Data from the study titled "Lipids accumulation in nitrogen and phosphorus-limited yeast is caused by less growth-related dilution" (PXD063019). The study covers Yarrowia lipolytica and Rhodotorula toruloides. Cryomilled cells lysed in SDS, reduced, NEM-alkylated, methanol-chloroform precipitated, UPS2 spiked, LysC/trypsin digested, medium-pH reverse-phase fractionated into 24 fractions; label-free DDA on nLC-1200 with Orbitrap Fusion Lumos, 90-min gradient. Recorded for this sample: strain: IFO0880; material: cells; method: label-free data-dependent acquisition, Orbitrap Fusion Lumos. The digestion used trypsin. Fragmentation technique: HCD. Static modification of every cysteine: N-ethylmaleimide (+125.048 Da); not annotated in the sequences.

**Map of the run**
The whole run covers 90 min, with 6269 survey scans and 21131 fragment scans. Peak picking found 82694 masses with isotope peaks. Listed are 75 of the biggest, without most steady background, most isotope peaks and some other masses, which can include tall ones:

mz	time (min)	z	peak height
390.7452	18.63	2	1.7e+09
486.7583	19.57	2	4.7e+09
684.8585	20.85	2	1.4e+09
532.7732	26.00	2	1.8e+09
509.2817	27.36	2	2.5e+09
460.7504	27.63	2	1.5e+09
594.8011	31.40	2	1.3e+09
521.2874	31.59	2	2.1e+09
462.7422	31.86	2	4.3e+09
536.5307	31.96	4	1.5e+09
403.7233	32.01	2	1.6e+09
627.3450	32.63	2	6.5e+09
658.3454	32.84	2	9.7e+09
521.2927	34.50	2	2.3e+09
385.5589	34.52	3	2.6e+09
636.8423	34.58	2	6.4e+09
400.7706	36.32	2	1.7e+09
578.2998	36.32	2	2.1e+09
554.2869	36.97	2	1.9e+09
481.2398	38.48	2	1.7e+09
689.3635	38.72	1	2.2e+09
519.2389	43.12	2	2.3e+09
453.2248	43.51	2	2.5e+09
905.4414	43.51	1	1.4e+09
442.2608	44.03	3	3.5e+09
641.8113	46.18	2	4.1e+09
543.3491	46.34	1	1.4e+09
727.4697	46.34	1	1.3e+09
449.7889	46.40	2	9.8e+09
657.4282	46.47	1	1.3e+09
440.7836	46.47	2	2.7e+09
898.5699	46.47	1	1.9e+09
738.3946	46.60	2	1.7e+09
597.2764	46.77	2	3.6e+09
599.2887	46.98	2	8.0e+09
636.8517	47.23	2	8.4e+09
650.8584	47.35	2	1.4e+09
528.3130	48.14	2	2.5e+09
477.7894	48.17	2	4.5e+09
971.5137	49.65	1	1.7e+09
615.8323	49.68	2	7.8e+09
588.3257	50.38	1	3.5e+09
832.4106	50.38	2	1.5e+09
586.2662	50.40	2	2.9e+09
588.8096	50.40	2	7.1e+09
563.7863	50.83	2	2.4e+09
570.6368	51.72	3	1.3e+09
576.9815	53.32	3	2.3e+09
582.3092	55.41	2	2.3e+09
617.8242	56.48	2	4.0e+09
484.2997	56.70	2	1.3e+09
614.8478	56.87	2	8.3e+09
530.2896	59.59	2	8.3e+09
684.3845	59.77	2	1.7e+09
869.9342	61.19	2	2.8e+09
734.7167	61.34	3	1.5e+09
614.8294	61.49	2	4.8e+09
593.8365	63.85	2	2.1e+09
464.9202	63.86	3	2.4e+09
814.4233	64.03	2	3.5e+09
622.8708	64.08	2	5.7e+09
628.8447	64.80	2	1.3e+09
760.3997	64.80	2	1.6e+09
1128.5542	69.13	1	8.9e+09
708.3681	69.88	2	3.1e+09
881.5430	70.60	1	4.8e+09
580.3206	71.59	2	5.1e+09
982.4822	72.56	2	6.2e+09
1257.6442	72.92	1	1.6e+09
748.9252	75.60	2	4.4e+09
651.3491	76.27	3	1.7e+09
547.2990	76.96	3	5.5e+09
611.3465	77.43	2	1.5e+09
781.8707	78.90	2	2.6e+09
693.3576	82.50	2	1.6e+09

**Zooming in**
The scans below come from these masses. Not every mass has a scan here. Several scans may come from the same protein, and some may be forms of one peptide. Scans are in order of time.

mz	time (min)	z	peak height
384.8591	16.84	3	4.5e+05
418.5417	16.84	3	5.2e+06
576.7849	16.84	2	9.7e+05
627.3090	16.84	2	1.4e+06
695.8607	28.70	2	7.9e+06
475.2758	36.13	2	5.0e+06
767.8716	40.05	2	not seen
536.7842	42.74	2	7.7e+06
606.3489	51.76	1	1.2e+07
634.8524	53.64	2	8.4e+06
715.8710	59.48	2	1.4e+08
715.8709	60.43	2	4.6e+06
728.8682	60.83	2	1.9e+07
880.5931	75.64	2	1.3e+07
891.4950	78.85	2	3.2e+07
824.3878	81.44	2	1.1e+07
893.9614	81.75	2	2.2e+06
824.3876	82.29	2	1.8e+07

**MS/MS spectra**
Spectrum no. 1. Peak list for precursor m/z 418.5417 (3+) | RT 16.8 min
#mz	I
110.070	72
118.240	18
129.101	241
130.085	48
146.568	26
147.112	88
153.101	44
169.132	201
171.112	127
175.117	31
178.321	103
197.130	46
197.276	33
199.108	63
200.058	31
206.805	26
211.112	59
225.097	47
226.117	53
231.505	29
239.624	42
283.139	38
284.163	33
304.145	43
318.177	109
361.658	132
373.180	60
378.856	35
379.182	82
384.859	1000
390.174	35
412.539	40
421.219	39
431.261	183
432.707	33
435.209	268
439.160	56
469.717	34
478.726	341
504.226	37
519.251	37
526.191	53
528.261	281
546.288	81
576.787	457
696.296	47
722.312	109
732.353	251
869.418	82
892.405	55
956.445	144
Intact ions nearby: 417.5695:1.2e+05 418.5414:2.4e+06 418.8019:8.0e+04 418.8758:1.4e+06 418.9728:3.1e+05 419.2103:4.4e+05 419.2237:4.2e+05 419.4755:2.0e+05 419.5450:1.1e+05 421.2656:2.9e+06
ID: TPVSHGEDLGNK
Conf.: very high
Alternatives: nothing close
Fragment ions: H immonium = 110.070 | y1-H2O = 129.101 | y1-NH3 = 130.085 | y1 = 147.112 | internal-PV-CO = 169.132 | a2 = 171.112 | internal-PV = 197.130 | b2 = 199.108 | internal-SH = 225.097 | internal-PVS = 284.163 | y3 = 318.177 | y11+++ = 384.859 | prec-H2O+++ = 412.539 | internal-PVSH = 421.219 | y4 = 431.261 | y8++ = 435.209 | internal-HGED = 439.160 | y9-H2O++ = 469.717 | y9++ = 478.726 | y10-H2O++ = 519.251 | y10++ = 528.261 | y5 = 546.288 | y11++ = 576.787 | y7 = 732.353 | y8 = 869.418 | y9 = 956.445

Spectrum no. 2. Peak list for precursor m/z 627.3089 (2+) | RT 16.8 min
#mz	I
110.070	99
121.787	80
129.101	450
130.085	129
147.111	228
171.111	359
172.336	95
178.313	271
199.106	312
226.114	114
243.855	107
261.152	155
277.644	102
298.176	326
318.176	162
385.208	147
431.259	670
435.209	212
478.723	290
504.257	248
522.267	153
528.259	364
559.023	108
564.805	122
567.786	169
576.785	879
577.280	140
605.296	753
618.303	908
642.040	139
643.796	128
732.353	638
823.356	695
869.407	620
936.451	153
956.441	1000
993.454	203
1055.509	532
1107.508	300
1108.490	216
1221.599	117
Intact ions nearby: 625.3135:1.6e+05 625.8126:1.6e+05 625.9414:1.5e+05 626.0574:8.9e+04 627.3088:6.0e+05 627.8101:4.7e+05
The same neutral mass as scan 1, at another charge and at about the same time. The peaks in common include that scan's y4, y7, y8, y8++, y9, y9++, y10++ and y11++.
ID: TPVSHGEDLGNK
Conf.: very high
Alternatives: nothing close
Fragment ions: H immonium = 110.070 | y1-H2O = 129.101 | y1-NH3 = 130.085 | y1 = 147.111 | a2 = 171.111 | b2 = 199.106 | y2 = 261.152 | b3 = 298.176 | y3 = 318.176 | b4 = 385.208 | y4 = 431.259 | y8++ = 435.209 | y9++ = 478.723 | b5-H2O = 504.257 | b5 = 522.267 | y10++ = 528.259 | y11-H2O++ = 567.786 | y11++ = 576.785 | prec-H2O++ = 618.303 | y7 = 732.353 | b8 = 823.356 | y8 = 869.407 | b9 = 936.451 | y9 = 956.441 | b10 = 993.454 | y10 = 1055.509 | b11 = 1107.508

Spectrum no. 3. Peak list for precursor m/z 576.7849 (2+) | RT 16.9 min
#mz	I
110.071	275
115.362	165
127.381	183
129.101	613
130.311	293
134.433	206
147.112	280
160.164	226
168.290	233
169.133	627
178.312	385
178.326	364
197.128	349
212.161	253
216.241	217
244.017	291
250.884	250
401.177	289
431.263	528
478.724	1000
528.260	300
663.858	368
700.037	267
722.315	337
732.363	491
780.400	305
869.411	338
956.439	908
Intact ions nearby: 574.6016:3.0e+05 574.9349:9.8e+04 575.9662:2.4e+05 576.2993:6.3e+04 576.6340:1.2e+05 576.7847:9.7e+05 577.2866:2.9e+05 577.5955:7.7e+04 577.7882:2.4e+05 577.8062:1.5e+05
Compared with scan 2, this peptide measures about 101.05 Da lighter. The two peak together, so the shorter may have broken off the longer in the ion source. The peaks in common include scan 2's y1, y4, y7, y8, y9, y9++ and y10++. Moved by the same mass: scan 2's b3 to 197.128 (b2 here), b8 to 722.315 (b7 here).
ID: PVSHGEDLGNK
Conf.: very high
Alternatives: nothing close
Fragment ions: H immonium = 110.071 | y1-H2O = 129.101 | y1 = 147.112 | a2 = 169.133 | b2 = 197.128 | y4 = 431.263 | y9++ = 478.724 | y10++ = 528.260 | b7 = 722.315 | y7 = 732.363 | y8 = 869.411 | y9 = 956.439

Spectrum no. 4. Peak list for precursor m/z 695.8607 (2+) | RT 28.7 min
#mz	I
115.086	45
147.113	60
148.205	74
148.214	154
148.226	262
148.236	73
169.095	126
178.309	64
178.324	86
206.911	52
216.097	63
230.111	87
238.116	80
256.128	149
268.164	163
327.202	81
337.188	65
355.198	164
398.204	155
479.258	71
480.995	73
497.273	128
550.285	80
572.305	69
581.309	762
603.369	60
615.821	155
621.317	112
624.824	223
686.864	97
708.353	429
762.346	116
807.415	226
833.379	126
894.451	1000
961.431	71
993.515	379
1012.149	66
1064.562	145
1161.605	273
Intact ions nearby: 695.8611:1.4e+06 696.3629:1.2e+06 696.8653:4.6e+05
ID: AASPAVSVSASSSAAK
Conf.: very high
Alternatives: nothing close
Fragment ions: a2 = 115.086 | y1 = 147.113 | internal-PA = 169.095 | b3 = 230.111 | internal-ASP-H2O = 238.116 | internal-ASP = 256.128 | internal-PAV = 268.164 | internal-SPAV = 355.198 | b5 = 398.204 | b6-H2O = 479.258 | b6 = 497.273 | y6 = 550.285 | y13-H2O++ = 572.305 | y13++ = 581.309 | y14-H2O++ = 615.821 | y7 = 621.317 | y14++ = 624.824 | prec-H2O++ = 686.864 | y8 = 708.353 | y9 = 807.415 | y10 = 894.451 | y11 = 993.515 | y12 = 1064.562 | y13 = 1161.605

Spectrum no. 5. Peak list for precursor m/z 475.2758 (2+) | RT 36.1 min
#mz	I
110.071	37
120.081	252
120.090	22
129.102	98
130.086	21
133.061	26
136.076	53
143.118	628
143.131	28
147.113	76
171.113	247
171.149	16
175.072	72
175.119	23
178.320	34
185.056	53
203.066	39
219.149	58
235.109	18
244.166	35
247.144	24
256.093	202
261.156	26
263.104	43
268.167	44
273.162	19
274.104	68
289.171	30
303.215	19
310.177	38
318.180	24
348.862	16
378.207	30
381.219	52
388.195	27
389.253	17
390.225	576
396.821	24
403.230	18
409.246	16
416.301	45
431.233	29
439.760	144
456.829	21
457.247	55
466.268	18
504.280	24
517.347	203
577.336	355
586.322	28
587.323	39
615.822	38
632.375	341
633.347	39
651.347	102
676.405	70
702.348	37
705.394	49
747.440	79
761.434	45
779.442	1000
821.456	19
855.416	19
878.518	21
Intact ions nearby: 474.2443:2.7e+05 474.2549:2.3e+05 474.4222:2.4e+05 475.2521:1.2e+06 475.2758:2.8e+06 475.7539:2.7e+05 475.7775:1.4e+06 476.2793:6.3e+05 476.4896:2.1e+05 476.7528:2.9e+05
ID: AVFDTLRK
Conf.: very high
Alternatives: nothing close
Fragment ions: F immonium = 120.081 | y1-H2O = 129.102 | y1-NH3 = 130.086 | a2 = 143.118 | y1 = 147.113 | b2 = 171.113 | internal-VF-CO = 219.149 | internal-FD-CO = 235.109 | internal-VF = 247.144 | internal-FD = 263.104 | y2 = 303.215 | b3 = 318.180 | y6-H2O++ = 381.219 | y6++ = 390.225 | y3 = 416.301 | y7++ = 439.760 | prec-H2O++ = 466.268 | y4 = 517.347 | y5 = 632.375 | y6-H2O = 761.434 | y6 = 779.442 | y7 = 878.518

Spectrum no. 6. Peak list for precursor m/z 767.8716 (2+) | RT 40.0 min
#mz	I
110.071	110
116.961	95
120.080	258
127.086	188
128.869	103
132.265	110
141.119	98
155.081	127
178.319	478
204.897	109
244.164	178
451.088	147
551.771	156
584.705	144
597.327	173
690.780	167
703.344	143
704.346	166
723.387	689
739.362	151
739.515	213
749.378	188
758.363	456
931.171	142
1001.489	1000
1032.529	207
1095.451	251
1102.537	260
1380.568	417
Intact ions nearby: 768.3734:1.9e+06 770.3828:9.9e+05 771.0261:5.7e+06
ID: GVFETPAEGSTGSAPK
Conf.: high
Alternatives: nothing close
Fragment ions: F immonium = 120.080 | y2 = 244.164 | y12++ = 551.771 | y15++ = 739.362 | y11 = 1001.489 | y12 = 1102.537

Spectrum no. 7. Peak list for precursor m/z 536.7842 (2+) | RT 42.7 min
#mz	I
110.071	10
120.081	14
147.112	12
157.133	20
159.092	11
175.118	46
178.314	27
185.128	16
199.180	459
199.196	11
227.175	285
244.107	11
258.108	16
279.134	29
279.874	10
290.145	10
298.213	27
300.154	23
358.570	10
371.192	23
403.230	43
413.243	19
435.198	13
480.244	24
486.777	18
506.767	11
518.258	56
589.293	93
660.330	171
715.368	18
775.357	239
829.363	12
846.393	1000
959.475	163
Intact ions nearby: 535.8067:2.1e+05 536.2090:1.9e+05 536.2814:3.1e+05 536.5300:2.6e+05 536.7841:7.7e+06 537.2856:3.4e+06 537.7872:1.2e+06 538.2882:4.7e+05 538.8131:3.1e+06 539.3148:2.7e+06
ID: ILADAADIDR
Conf.: very high
Alternatives: nothing close
Fragment ions: internal-LA-CO = 157.133 | y1 = 175.118 | internal-LA = 185.128 | a2 = 199.180 | b2 = 227.175 | internal-ADA = 258.108 | y2 = 290.145 | b3 = 298.213 | internal-LAD = 300.154 | internal-LADA = 371.192 | y3 = 403.230 | b4 = 413.243 | y9++ = 480.244 | y4 = 518.258 | y5 = 589.293 | y6 = 660.330 | y7 = 775.357 | y8-NH3 = 829.363 | y8 = 846.393 | y9 = 959.475

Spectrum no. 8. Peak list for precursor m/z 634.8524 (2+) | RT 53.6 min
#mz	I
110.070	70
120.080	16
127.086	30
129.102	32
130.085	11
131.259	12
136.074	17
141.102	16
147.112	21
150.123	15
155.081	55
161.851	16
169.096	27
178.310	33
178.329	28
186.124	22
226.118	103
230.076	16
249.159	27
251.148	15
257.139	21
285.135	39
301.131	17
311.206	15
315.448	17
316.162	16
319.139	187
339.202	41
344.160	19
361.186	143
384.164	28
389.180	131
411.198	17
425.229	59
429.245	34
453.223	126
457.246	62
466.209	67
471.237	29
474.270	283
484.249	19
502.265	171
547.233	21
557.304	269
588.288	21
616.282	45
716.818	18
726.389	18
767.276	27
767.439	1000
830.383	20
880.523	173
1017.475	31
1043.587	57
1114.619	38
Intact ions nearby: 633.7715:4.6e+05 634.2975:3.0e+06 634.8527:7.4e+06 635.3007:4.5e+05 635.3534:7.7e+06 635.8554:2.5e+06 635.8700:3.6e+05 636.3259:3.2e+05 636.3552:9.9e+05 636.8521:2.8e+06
ID: GPAYIPIPANGAK
Conf.: very high
Alternatives: nothing close
Fragment ions: a2 = 127.086 | y1-H2O = 129.102 | y1-NH3 = 130.085 | Y immonium = 136.074 | internal-PA-CO = 141.102 | y1 = 147.112 | b2 = 155.081 | internal-PA = 169.096 | b3 = 226.118 | a4 = 361.186 | b4 = 389.180 | internal-PANGA = 411.198 | a5 = 474.270 | b5-H2O = 484.249 | b5 = 502.265 | y6 = 557.304 | y8 = 767.439 | y9 = 880.523 | y10 = 1043.587 | y11 = 1114.619

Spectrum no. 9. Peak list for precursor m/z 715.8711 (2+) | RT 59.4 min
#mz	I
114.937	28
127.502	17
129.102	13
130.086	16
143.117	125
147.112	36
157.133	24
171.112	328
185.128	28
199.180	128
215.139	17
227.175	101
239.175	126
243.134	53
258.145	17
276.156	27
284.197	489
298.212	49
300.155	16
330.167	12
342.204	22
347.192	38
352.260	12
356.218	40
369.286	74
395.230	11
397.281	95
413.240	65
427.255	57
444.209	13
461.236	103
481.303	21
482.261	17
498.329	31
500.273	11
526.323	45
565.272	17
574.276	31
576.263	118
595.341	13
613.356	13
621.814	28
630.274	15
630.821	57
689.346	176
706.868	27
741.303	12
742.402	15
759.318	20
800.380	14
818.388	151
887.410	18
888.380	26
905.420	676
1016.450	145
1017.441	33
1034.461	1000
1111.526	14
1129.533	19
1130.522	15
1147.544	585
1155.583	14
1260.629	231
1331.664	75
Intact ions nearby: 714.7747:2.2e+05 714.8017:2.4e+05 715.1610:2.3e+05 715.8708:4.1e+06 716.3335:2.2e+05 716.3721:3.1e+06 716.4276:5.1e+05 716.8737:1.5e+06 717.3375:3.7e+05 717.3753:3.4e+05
ID: VALLESELDNAEK
Conf.: very high
Alternatives: nothing close
Fragment ions: y1-H2O = 129.102 | y1-NH3 = 130.086 | a2 = 143.117 | y1 = 147.112 | internal-AL-CO = 157.133 | b2 = 171.112 | internal-AL = 185.128 | internal-LL-CO = 199.180 | internal-LE-CO = 215.139 | internal-LL = 227.175 | internal-LE = 243.134 | y2-H2O = 258.145 | y2 = 276.156 | b3 = 284.197 | internal-ALL = 298.212 | y3-NH3 = 330.167 | y3 = 347.192 | internal-LLE = 356.218 | a4 = 369.286 | b4 = 397.281 | internal-ALLE = 427.255 | y4-NH3 = 444.209 | y4 = 461.236 | a5 = 498.329 | b5 = 526.323 | y10-H2O++ = 565.272 | y10++ = 574.276 | y5 = 576.263 | b6-H2O = 595.341 | b6 = 613.356 | y11-H2O++ = 621.814 | y11++ = 630.821 | y6 = 689.346 | prec-H2O++ = 706.868 | b7 = 742.402 | y7-H2O = 800.380 | y7 = 818.388 | y8-H2O = 887.410 | y8 = 905.420 | y9-H2O = 1016.450 | y9-NH3 = 1017.441 | y9 = 1034.461 | y10-H2O = 1129.533 | y10-NH3 = 1130.522 | y10 = 1147.544 | b11 = 1155.583 | y11 = 1260.629 | y12 = 1331.664

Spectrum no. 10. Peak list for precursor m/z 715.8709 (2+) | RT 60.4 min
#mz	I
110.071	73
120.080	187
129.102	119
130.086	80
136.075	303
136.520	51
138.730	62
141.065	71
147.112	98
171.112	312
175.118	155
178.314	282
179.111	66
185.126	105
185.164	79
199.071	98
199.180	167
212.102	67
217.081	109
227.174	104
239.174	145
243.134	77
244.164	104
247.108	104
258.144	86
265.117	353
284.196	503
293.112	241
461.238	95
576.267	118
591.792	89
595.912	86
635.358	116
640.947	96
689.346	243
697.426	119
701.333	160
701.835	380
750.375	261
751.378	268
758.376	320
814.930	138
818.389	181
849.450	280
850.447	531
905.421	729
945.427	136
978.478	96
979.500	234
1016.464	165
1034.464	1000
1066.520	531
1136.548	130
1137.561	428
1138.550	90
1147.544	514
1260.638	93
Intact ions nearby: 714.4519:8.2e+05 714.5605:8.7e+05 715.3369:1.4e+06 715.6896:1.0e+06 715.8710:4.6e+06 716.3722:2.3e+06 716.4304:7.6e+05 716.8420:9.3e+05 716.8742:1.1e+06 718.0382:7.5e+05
The same precursor as scan 9. The peaks in common include that scan's y4, y5, y6, y7, y8, y9, y10 and y11.
ID: VALLESELDNAEK
Conf.: very high
Alternatives: nothing close
Fragment ions: y1-H2O = 129.102 | y1-NH3 = 130.086 | y1 = 147.112 | b2 = 171.112 | internal-ES-H2O = 199.071 | internal-LL-CO = 199.180 | internal-ES = 217.081 | internal-LL = 227.174 | internal-LE = 243.134 | y2-H2O = 258.144 | b3 = 284.196 | y4 = 461.238 | y5 = 576.267 | y6 = 689.346 | y7 = 818.389 | y8 = 905.421 | y9-H2O = 1016.464 | y9 = 1034.464 | b11-NH3 = 1138.550 | y10 = 1147.544 | y11 = 1260.638

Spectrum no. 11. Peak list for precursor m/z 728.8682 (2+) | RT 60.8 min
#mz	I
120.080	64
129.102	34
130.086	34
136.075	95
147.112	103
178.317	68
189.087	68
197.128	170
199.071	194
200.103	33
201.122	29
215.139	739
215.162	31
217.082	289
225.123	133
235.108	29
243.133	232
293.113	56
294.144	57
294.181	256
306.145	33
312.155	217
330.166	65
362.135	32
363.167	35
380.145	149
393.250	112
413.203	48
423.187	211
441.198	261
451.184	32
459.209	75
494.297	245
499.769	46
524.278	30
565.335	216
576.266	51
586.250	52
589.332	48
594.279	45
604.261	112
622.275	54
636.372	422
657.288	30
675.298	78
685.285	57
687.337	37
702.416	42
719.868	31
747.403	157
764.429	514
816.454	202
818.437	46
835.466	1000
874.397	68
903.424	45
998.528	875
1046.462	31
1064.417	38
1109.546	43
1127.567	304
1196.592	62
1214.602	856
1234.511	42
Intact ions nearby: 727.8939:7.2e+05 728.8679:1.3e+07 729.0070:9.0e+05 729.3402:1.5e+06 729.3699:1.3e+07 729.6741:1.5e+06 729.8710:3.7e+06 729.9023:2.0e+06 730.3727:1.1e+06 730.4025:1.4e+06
ID: ELSEYAQAATVFK
Conf.: very high
Alternatives: nothing close
Fragment ions: F immonium = 120.080 | y1-H2O = 129.102 | y1-NH3 = 130.086 | Y immonium = 136.075 | y1 = 147.112 | internal-SE-CO = 189.087 | internal-SE-H2O = 199.071 | internal-AQ = 200.103 | internal-LS = 201.122 | a2 = 215.139 | internal-SE = 217.082 | b2-H2O = 225.123 | internal-YA = 235.108 | b2 = 243.133 | internal-EY = 293.113 | y2 = 294.181 | b3-H2O = 312.155 | b3 = 330.166 | internal-SEY-H2O = 362.135 | internal-YAQ = 363.167 | internal-SEY = 380.145 | y3 = 393.250 | b4-H2O = 441.198 | internal-SEYA = 451.184 | b4 = 459.209 | y4 = 494.297 | y9++ = 499.769 | y5 = 565.335 | a5 = 594.279 | b5-H2O = 604.261 | b5 = 622.275 | y6 = 636.372 | b6-H2O = 675.298 | prec-H2O++ = 719.868 | y7-NH3 = 747.403 | y7 = 764.429 | y8-NH3 = 818.437 | y8 = 835.466 | b8-H2O = 874.397 | y9 = 998.528 | y10 = 1127.567 | y11-H2O = 1196.592 | y11 = 1214.602

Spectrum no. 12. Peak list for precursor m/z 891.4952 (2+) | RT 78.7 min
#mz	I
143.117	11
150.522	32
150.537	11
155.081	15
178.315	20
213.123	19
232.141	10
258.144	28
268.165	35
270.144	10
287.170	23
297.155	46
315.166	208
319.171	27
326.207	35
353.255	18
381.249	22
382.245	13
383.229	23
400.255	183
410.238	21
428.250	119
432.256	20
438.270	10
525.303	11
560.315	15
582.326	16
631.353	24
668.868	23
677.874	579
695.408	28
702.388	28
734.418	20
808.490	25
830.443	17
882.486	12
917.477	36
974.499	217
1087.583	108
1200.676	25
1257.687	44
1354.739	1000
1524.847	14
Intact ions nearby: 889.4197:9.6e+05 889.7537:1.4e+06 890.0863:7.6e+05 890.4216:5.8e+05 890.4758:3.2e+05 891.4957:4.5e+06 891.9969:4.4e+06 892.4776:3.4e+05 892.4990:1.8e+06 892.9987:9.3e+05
ID: SGIGIPGLIGSQAAQLSGR
Conf.: very high
Alternatives: nothing close
Fragment ions: internal-PG = 155.081 | y2 = 232.141 | b3 = 258.144 | internal-GIP = 268.165 | a4 = 287.170 | b4-H2O = 297.155 | b4 = 315.166 | y3 = 319.171 | internal-IGIP = 381.249 | a5 = 400.255 | b5-H2O = 410.238 | b5 = 428.250 | y4 = 432.256 | internal-PGLIG = 438.270 | b6 = 525.303 | y5 = 560.315 | b7 = 582.326 | y6 = 631.353 | y14-H2O++ = 668.868 | y14++ = 677.874 | b8 = 695.408 | y7 = 702.388 | y15++ = 734.418 | b9 = 808.490 | y8 = 830.443 | prec-H2O++ = 882.486 | y9 = 917.477 | y10 = 974.499 | y11 = 1087.583 | y12 = 1200.676 | y13 = 1257.687 | y14 = 1354.739 | y16 = 1524.847

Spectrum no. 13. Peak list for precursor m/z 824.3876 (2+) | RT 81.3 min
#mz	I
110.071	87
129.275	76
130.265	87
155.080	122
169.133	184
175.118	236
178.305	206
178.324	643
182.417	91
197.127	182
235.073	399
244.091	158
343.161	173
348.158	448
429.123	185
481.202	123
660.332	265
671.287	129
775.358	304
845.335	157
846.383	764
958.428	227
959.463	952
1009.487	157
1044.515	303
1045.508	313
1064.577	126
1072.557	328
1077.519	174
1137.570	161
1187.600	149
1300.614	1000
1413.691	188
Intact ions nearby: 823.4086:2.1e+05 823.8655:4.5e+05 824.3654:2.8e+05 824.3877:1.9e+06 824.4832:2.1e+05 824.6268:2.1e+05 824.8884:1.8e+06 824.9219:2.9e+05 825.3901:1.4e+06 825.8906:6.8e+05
Compared with scan 7, this peptide measures about 575.21 Da heavier. Shared peaks include scan 7's y1, y6, y7, y8 and y9.
ID: M[+15.9949]SICILADAADIDR
Conf.: very high
Alternatives: nothing close
Fragment ions: y1 = 175.118 | b2 = 235.073 | b3 = 348.158 | y6 = 660.332 | b5-H2O = 671.287 | y7 = 775.358 | y8 = 846.383 | y9 = 959.463 | y10 = 1072.557 | y11 = 1300.614 | y12 = 1413.691

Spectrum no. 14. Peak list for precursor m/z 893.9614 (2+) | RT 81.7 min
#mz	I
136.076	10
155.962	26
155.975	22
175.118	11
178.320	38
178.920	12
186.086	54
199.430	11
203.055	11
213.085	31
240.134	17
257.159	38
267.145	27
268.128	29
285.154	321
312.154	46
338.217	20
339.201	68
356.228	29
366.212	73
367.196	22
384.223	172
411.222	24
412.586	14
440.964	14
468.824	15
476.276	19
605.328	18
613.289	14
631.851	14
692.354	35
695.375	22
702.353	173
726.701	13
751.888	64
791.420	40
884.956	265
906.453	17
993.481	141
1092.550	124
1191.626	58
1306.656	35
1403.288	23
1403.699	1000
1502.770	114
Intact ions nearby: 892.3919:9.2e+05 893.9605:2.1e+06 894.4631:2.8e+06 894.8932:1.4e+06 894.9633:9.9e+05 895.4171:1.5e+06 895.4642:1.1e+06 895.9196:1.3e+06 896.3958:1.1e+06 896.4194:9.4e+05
ID: QGVVPDVVSDVSESLTR
Conf.: very high
Alternatives: nothing close
Fragment ions: y1 = 175.118 | b2 = 186.086 | internal-PD = 213.085 | a3 = 257.159 | b3-H2O = 267.145 | b3-NH3 = 268.128 | b3 = 285.154 | internal-VPD = 312.154 | a4 = 356.228 | b4-H2O = 366.212 | b4-NH3 = 367.196 | b4 = 384.223 | internal-VVPD = 411.222 | y4 = 476.276 | y5 = 605.328 | y6 = 692.354 | b7 = 695.375 | y13++ = 702.353 | y14++ = 751.888 | y7 = 791.420 | prec-H2O++ = 884.956 | y8 = 906.453 | y9 = 993.481 | y10 = 1092.550 | y11 = 1191.626 | y12 = 1306.656 | y13 = 1403.699 | y14 = 1502.770

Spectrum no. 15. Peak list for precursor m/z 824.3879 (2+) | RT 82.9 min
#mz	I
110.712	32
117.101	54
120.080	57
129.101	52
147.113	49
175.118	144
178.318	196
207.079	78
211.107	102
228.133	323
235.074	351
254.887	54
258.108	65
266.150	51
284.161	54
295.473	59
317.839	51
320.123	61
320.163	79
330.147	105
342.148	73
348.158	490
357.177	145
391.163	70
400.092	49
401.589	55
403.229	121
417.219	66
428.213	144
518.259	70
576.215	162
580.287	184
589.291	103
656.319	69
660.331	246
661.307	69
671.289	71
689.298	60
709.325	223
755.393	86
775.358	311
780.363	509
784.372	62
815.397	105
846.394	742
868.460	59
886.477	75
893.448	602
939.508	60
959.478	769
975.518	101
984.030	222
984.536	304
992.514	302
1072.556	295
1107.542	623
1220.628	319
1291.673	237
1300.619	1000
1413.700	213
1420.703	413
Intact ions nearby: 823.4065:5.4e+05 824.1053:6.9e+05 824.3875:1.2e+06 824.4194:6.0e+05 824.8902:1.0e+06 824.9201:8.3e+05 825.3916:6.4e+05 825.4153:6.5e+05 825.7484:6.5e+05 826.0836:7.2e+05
Same precursor as scan 13, but 2 min later. Recurring here: that scan's y1, y6, y7, y8, y9, y10, y11 and y12.
ID: M[+15.9949]SICILADAADIDR
Conf.: very high
Alternatives: nothing close
Fragment ions: y1 = 175.118 | a2 = 207.079 | b2 = 235.074 | internal-ADA = 258.108 | b3-CH4SO = 284.161 | a3 = 320.163 | b3-H2O = 330.147 | internal-IC = 342.148 | b3 = 348.158 | y3 = 403.229 | y4 = 518.259 | b4 = 576.215 | y5 = 589.291 | y6 = 660.331 | a5 = 661.307 | b5-H2O = 671.289 | b5 = 689.298 | y7 = 775.358 | b6-H2O = 784.372 | y8 = 846.394 | y9 = 959.478 | y10 = 1072.556 | y11 = 1300.619 | y12 = 1413.700

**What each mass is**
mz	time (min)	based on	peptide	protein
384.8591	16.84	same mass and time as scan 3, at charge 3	PVSHGEDLGNK	Ribosomal protein (A0A061AI54)
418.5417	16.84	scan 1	TPVSHGEDLGNK	Ribosomal protein (A0A061AI54)
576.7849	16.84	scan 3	PVSHGEDLGNK	Ribosomal protein (A0A061AI54)
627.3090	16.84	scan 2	TPVSHGEDLGNK	Ribosomal protein (A0A061AI54)
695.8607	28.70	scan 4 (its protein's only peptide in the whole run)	AASPAVSVSASSSAAK	Proteophosphoglycan ppg4 (A0A2T0AH28) (rests on one peptide)
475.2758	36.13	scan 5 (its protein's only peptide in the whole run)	AVFDTLRK	BY PROTMAP: gi|472585758|gb|EMS23309.1| Ras-like guanine nucleotide exchange factor [Rhodosporidium toruloides NP11] gi|647400555|emb|CDR46122.1| RHTO0S12e00694g1_1 [Rhodosporidium toruloides] (A0A0K3CQ78) (rests on one peptide)
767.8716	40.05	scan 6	GVFETPAEGSTGSAPK	BY PROTMAP: gi|472587304|gb|EMS24803.1| G-patch and DUF1604 domain containing protein [Rhodosporidium toruloides NP11] gi|647401231|emb|CDR47326.1| RHTO0S14e02190g1_1 [Rhodosporidium toruloides] (A0A0K3CED7)
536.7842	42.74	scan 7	ILADAADIDR	Ribosomal protein (A0A061AI54)
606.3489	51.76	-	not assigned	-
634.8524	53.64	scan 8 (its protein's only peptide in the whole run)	GPAYIPIPANGAK	Nucleolar complex-associated protein 3 (A0A0K3C7P2) (rests on one peptide)
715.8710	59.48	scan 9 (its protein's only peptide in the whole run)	VALLESELDNAEK	Tropomyosin (A0A2T0AI24) (rests on one peptide)
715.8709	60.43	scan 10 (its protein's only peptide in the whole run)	VALLESELDNAEK	Tropomyosin (A0A2T0AI24) (rests on one peptide)
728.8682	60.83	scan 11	ELSEYAQAATVFK	BY PROTMAP: gi|472587304|gb|EMS24803.1| G-patch and DUF1604 domain containing protein [Rhodosporidium toruloides NP11] gi|647401231|emb|CDR47326.1| RHTO0S14e02190g1_1 [Rhodosporidium toruloides] (A0A0K3CED7)
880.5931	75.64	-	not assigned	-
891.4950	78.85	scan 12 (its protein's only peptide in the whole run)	SGIGIPGLIGSQAAQLSGR	Integral peroxisomal membrane peroxin-domain containing protein (A0A2S9ZVL8) (rests on one peptide)
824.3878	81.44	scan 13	M[+15.9949]SICILADAADIDR	Ribosomal protein (A0A061AI54)
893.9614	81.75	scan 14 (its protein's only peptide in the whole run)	QGVVPDVVSDVSESLTR	Thioredoxin-like fold domain-containing protein (A0A0K3C6I0) (rests on one peptide)
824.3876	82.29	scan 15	M[+15.9949]SICILADAADIDR	Ribosomal protein (A0A061AI54)

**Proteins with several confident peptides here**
- Scans 1, 2, 3, 7, 13 and 15: 4 peptides of Ribosomal protein (AAT19DRAFT_16003, A0A061AI54). These scans cover residues 65-78 and 138-149 of its 219 residues.
- Scans 6 and 11: 2 peptides of BY PROTMAP: gi|472587304|gb|EMS24803.1| G-patch and DUF1604 domain containing protein [Rhodosporidium toruloides NP11] gi|647401231|emb|CDR47326.1| RHTO0S14e02190g1_1 [Rhodosporidium toruloides] (FGENESH: predicted gene_2.591, A0A0K3CED7). These scans cover residues 539-551 and 719-734 of its 981 residues.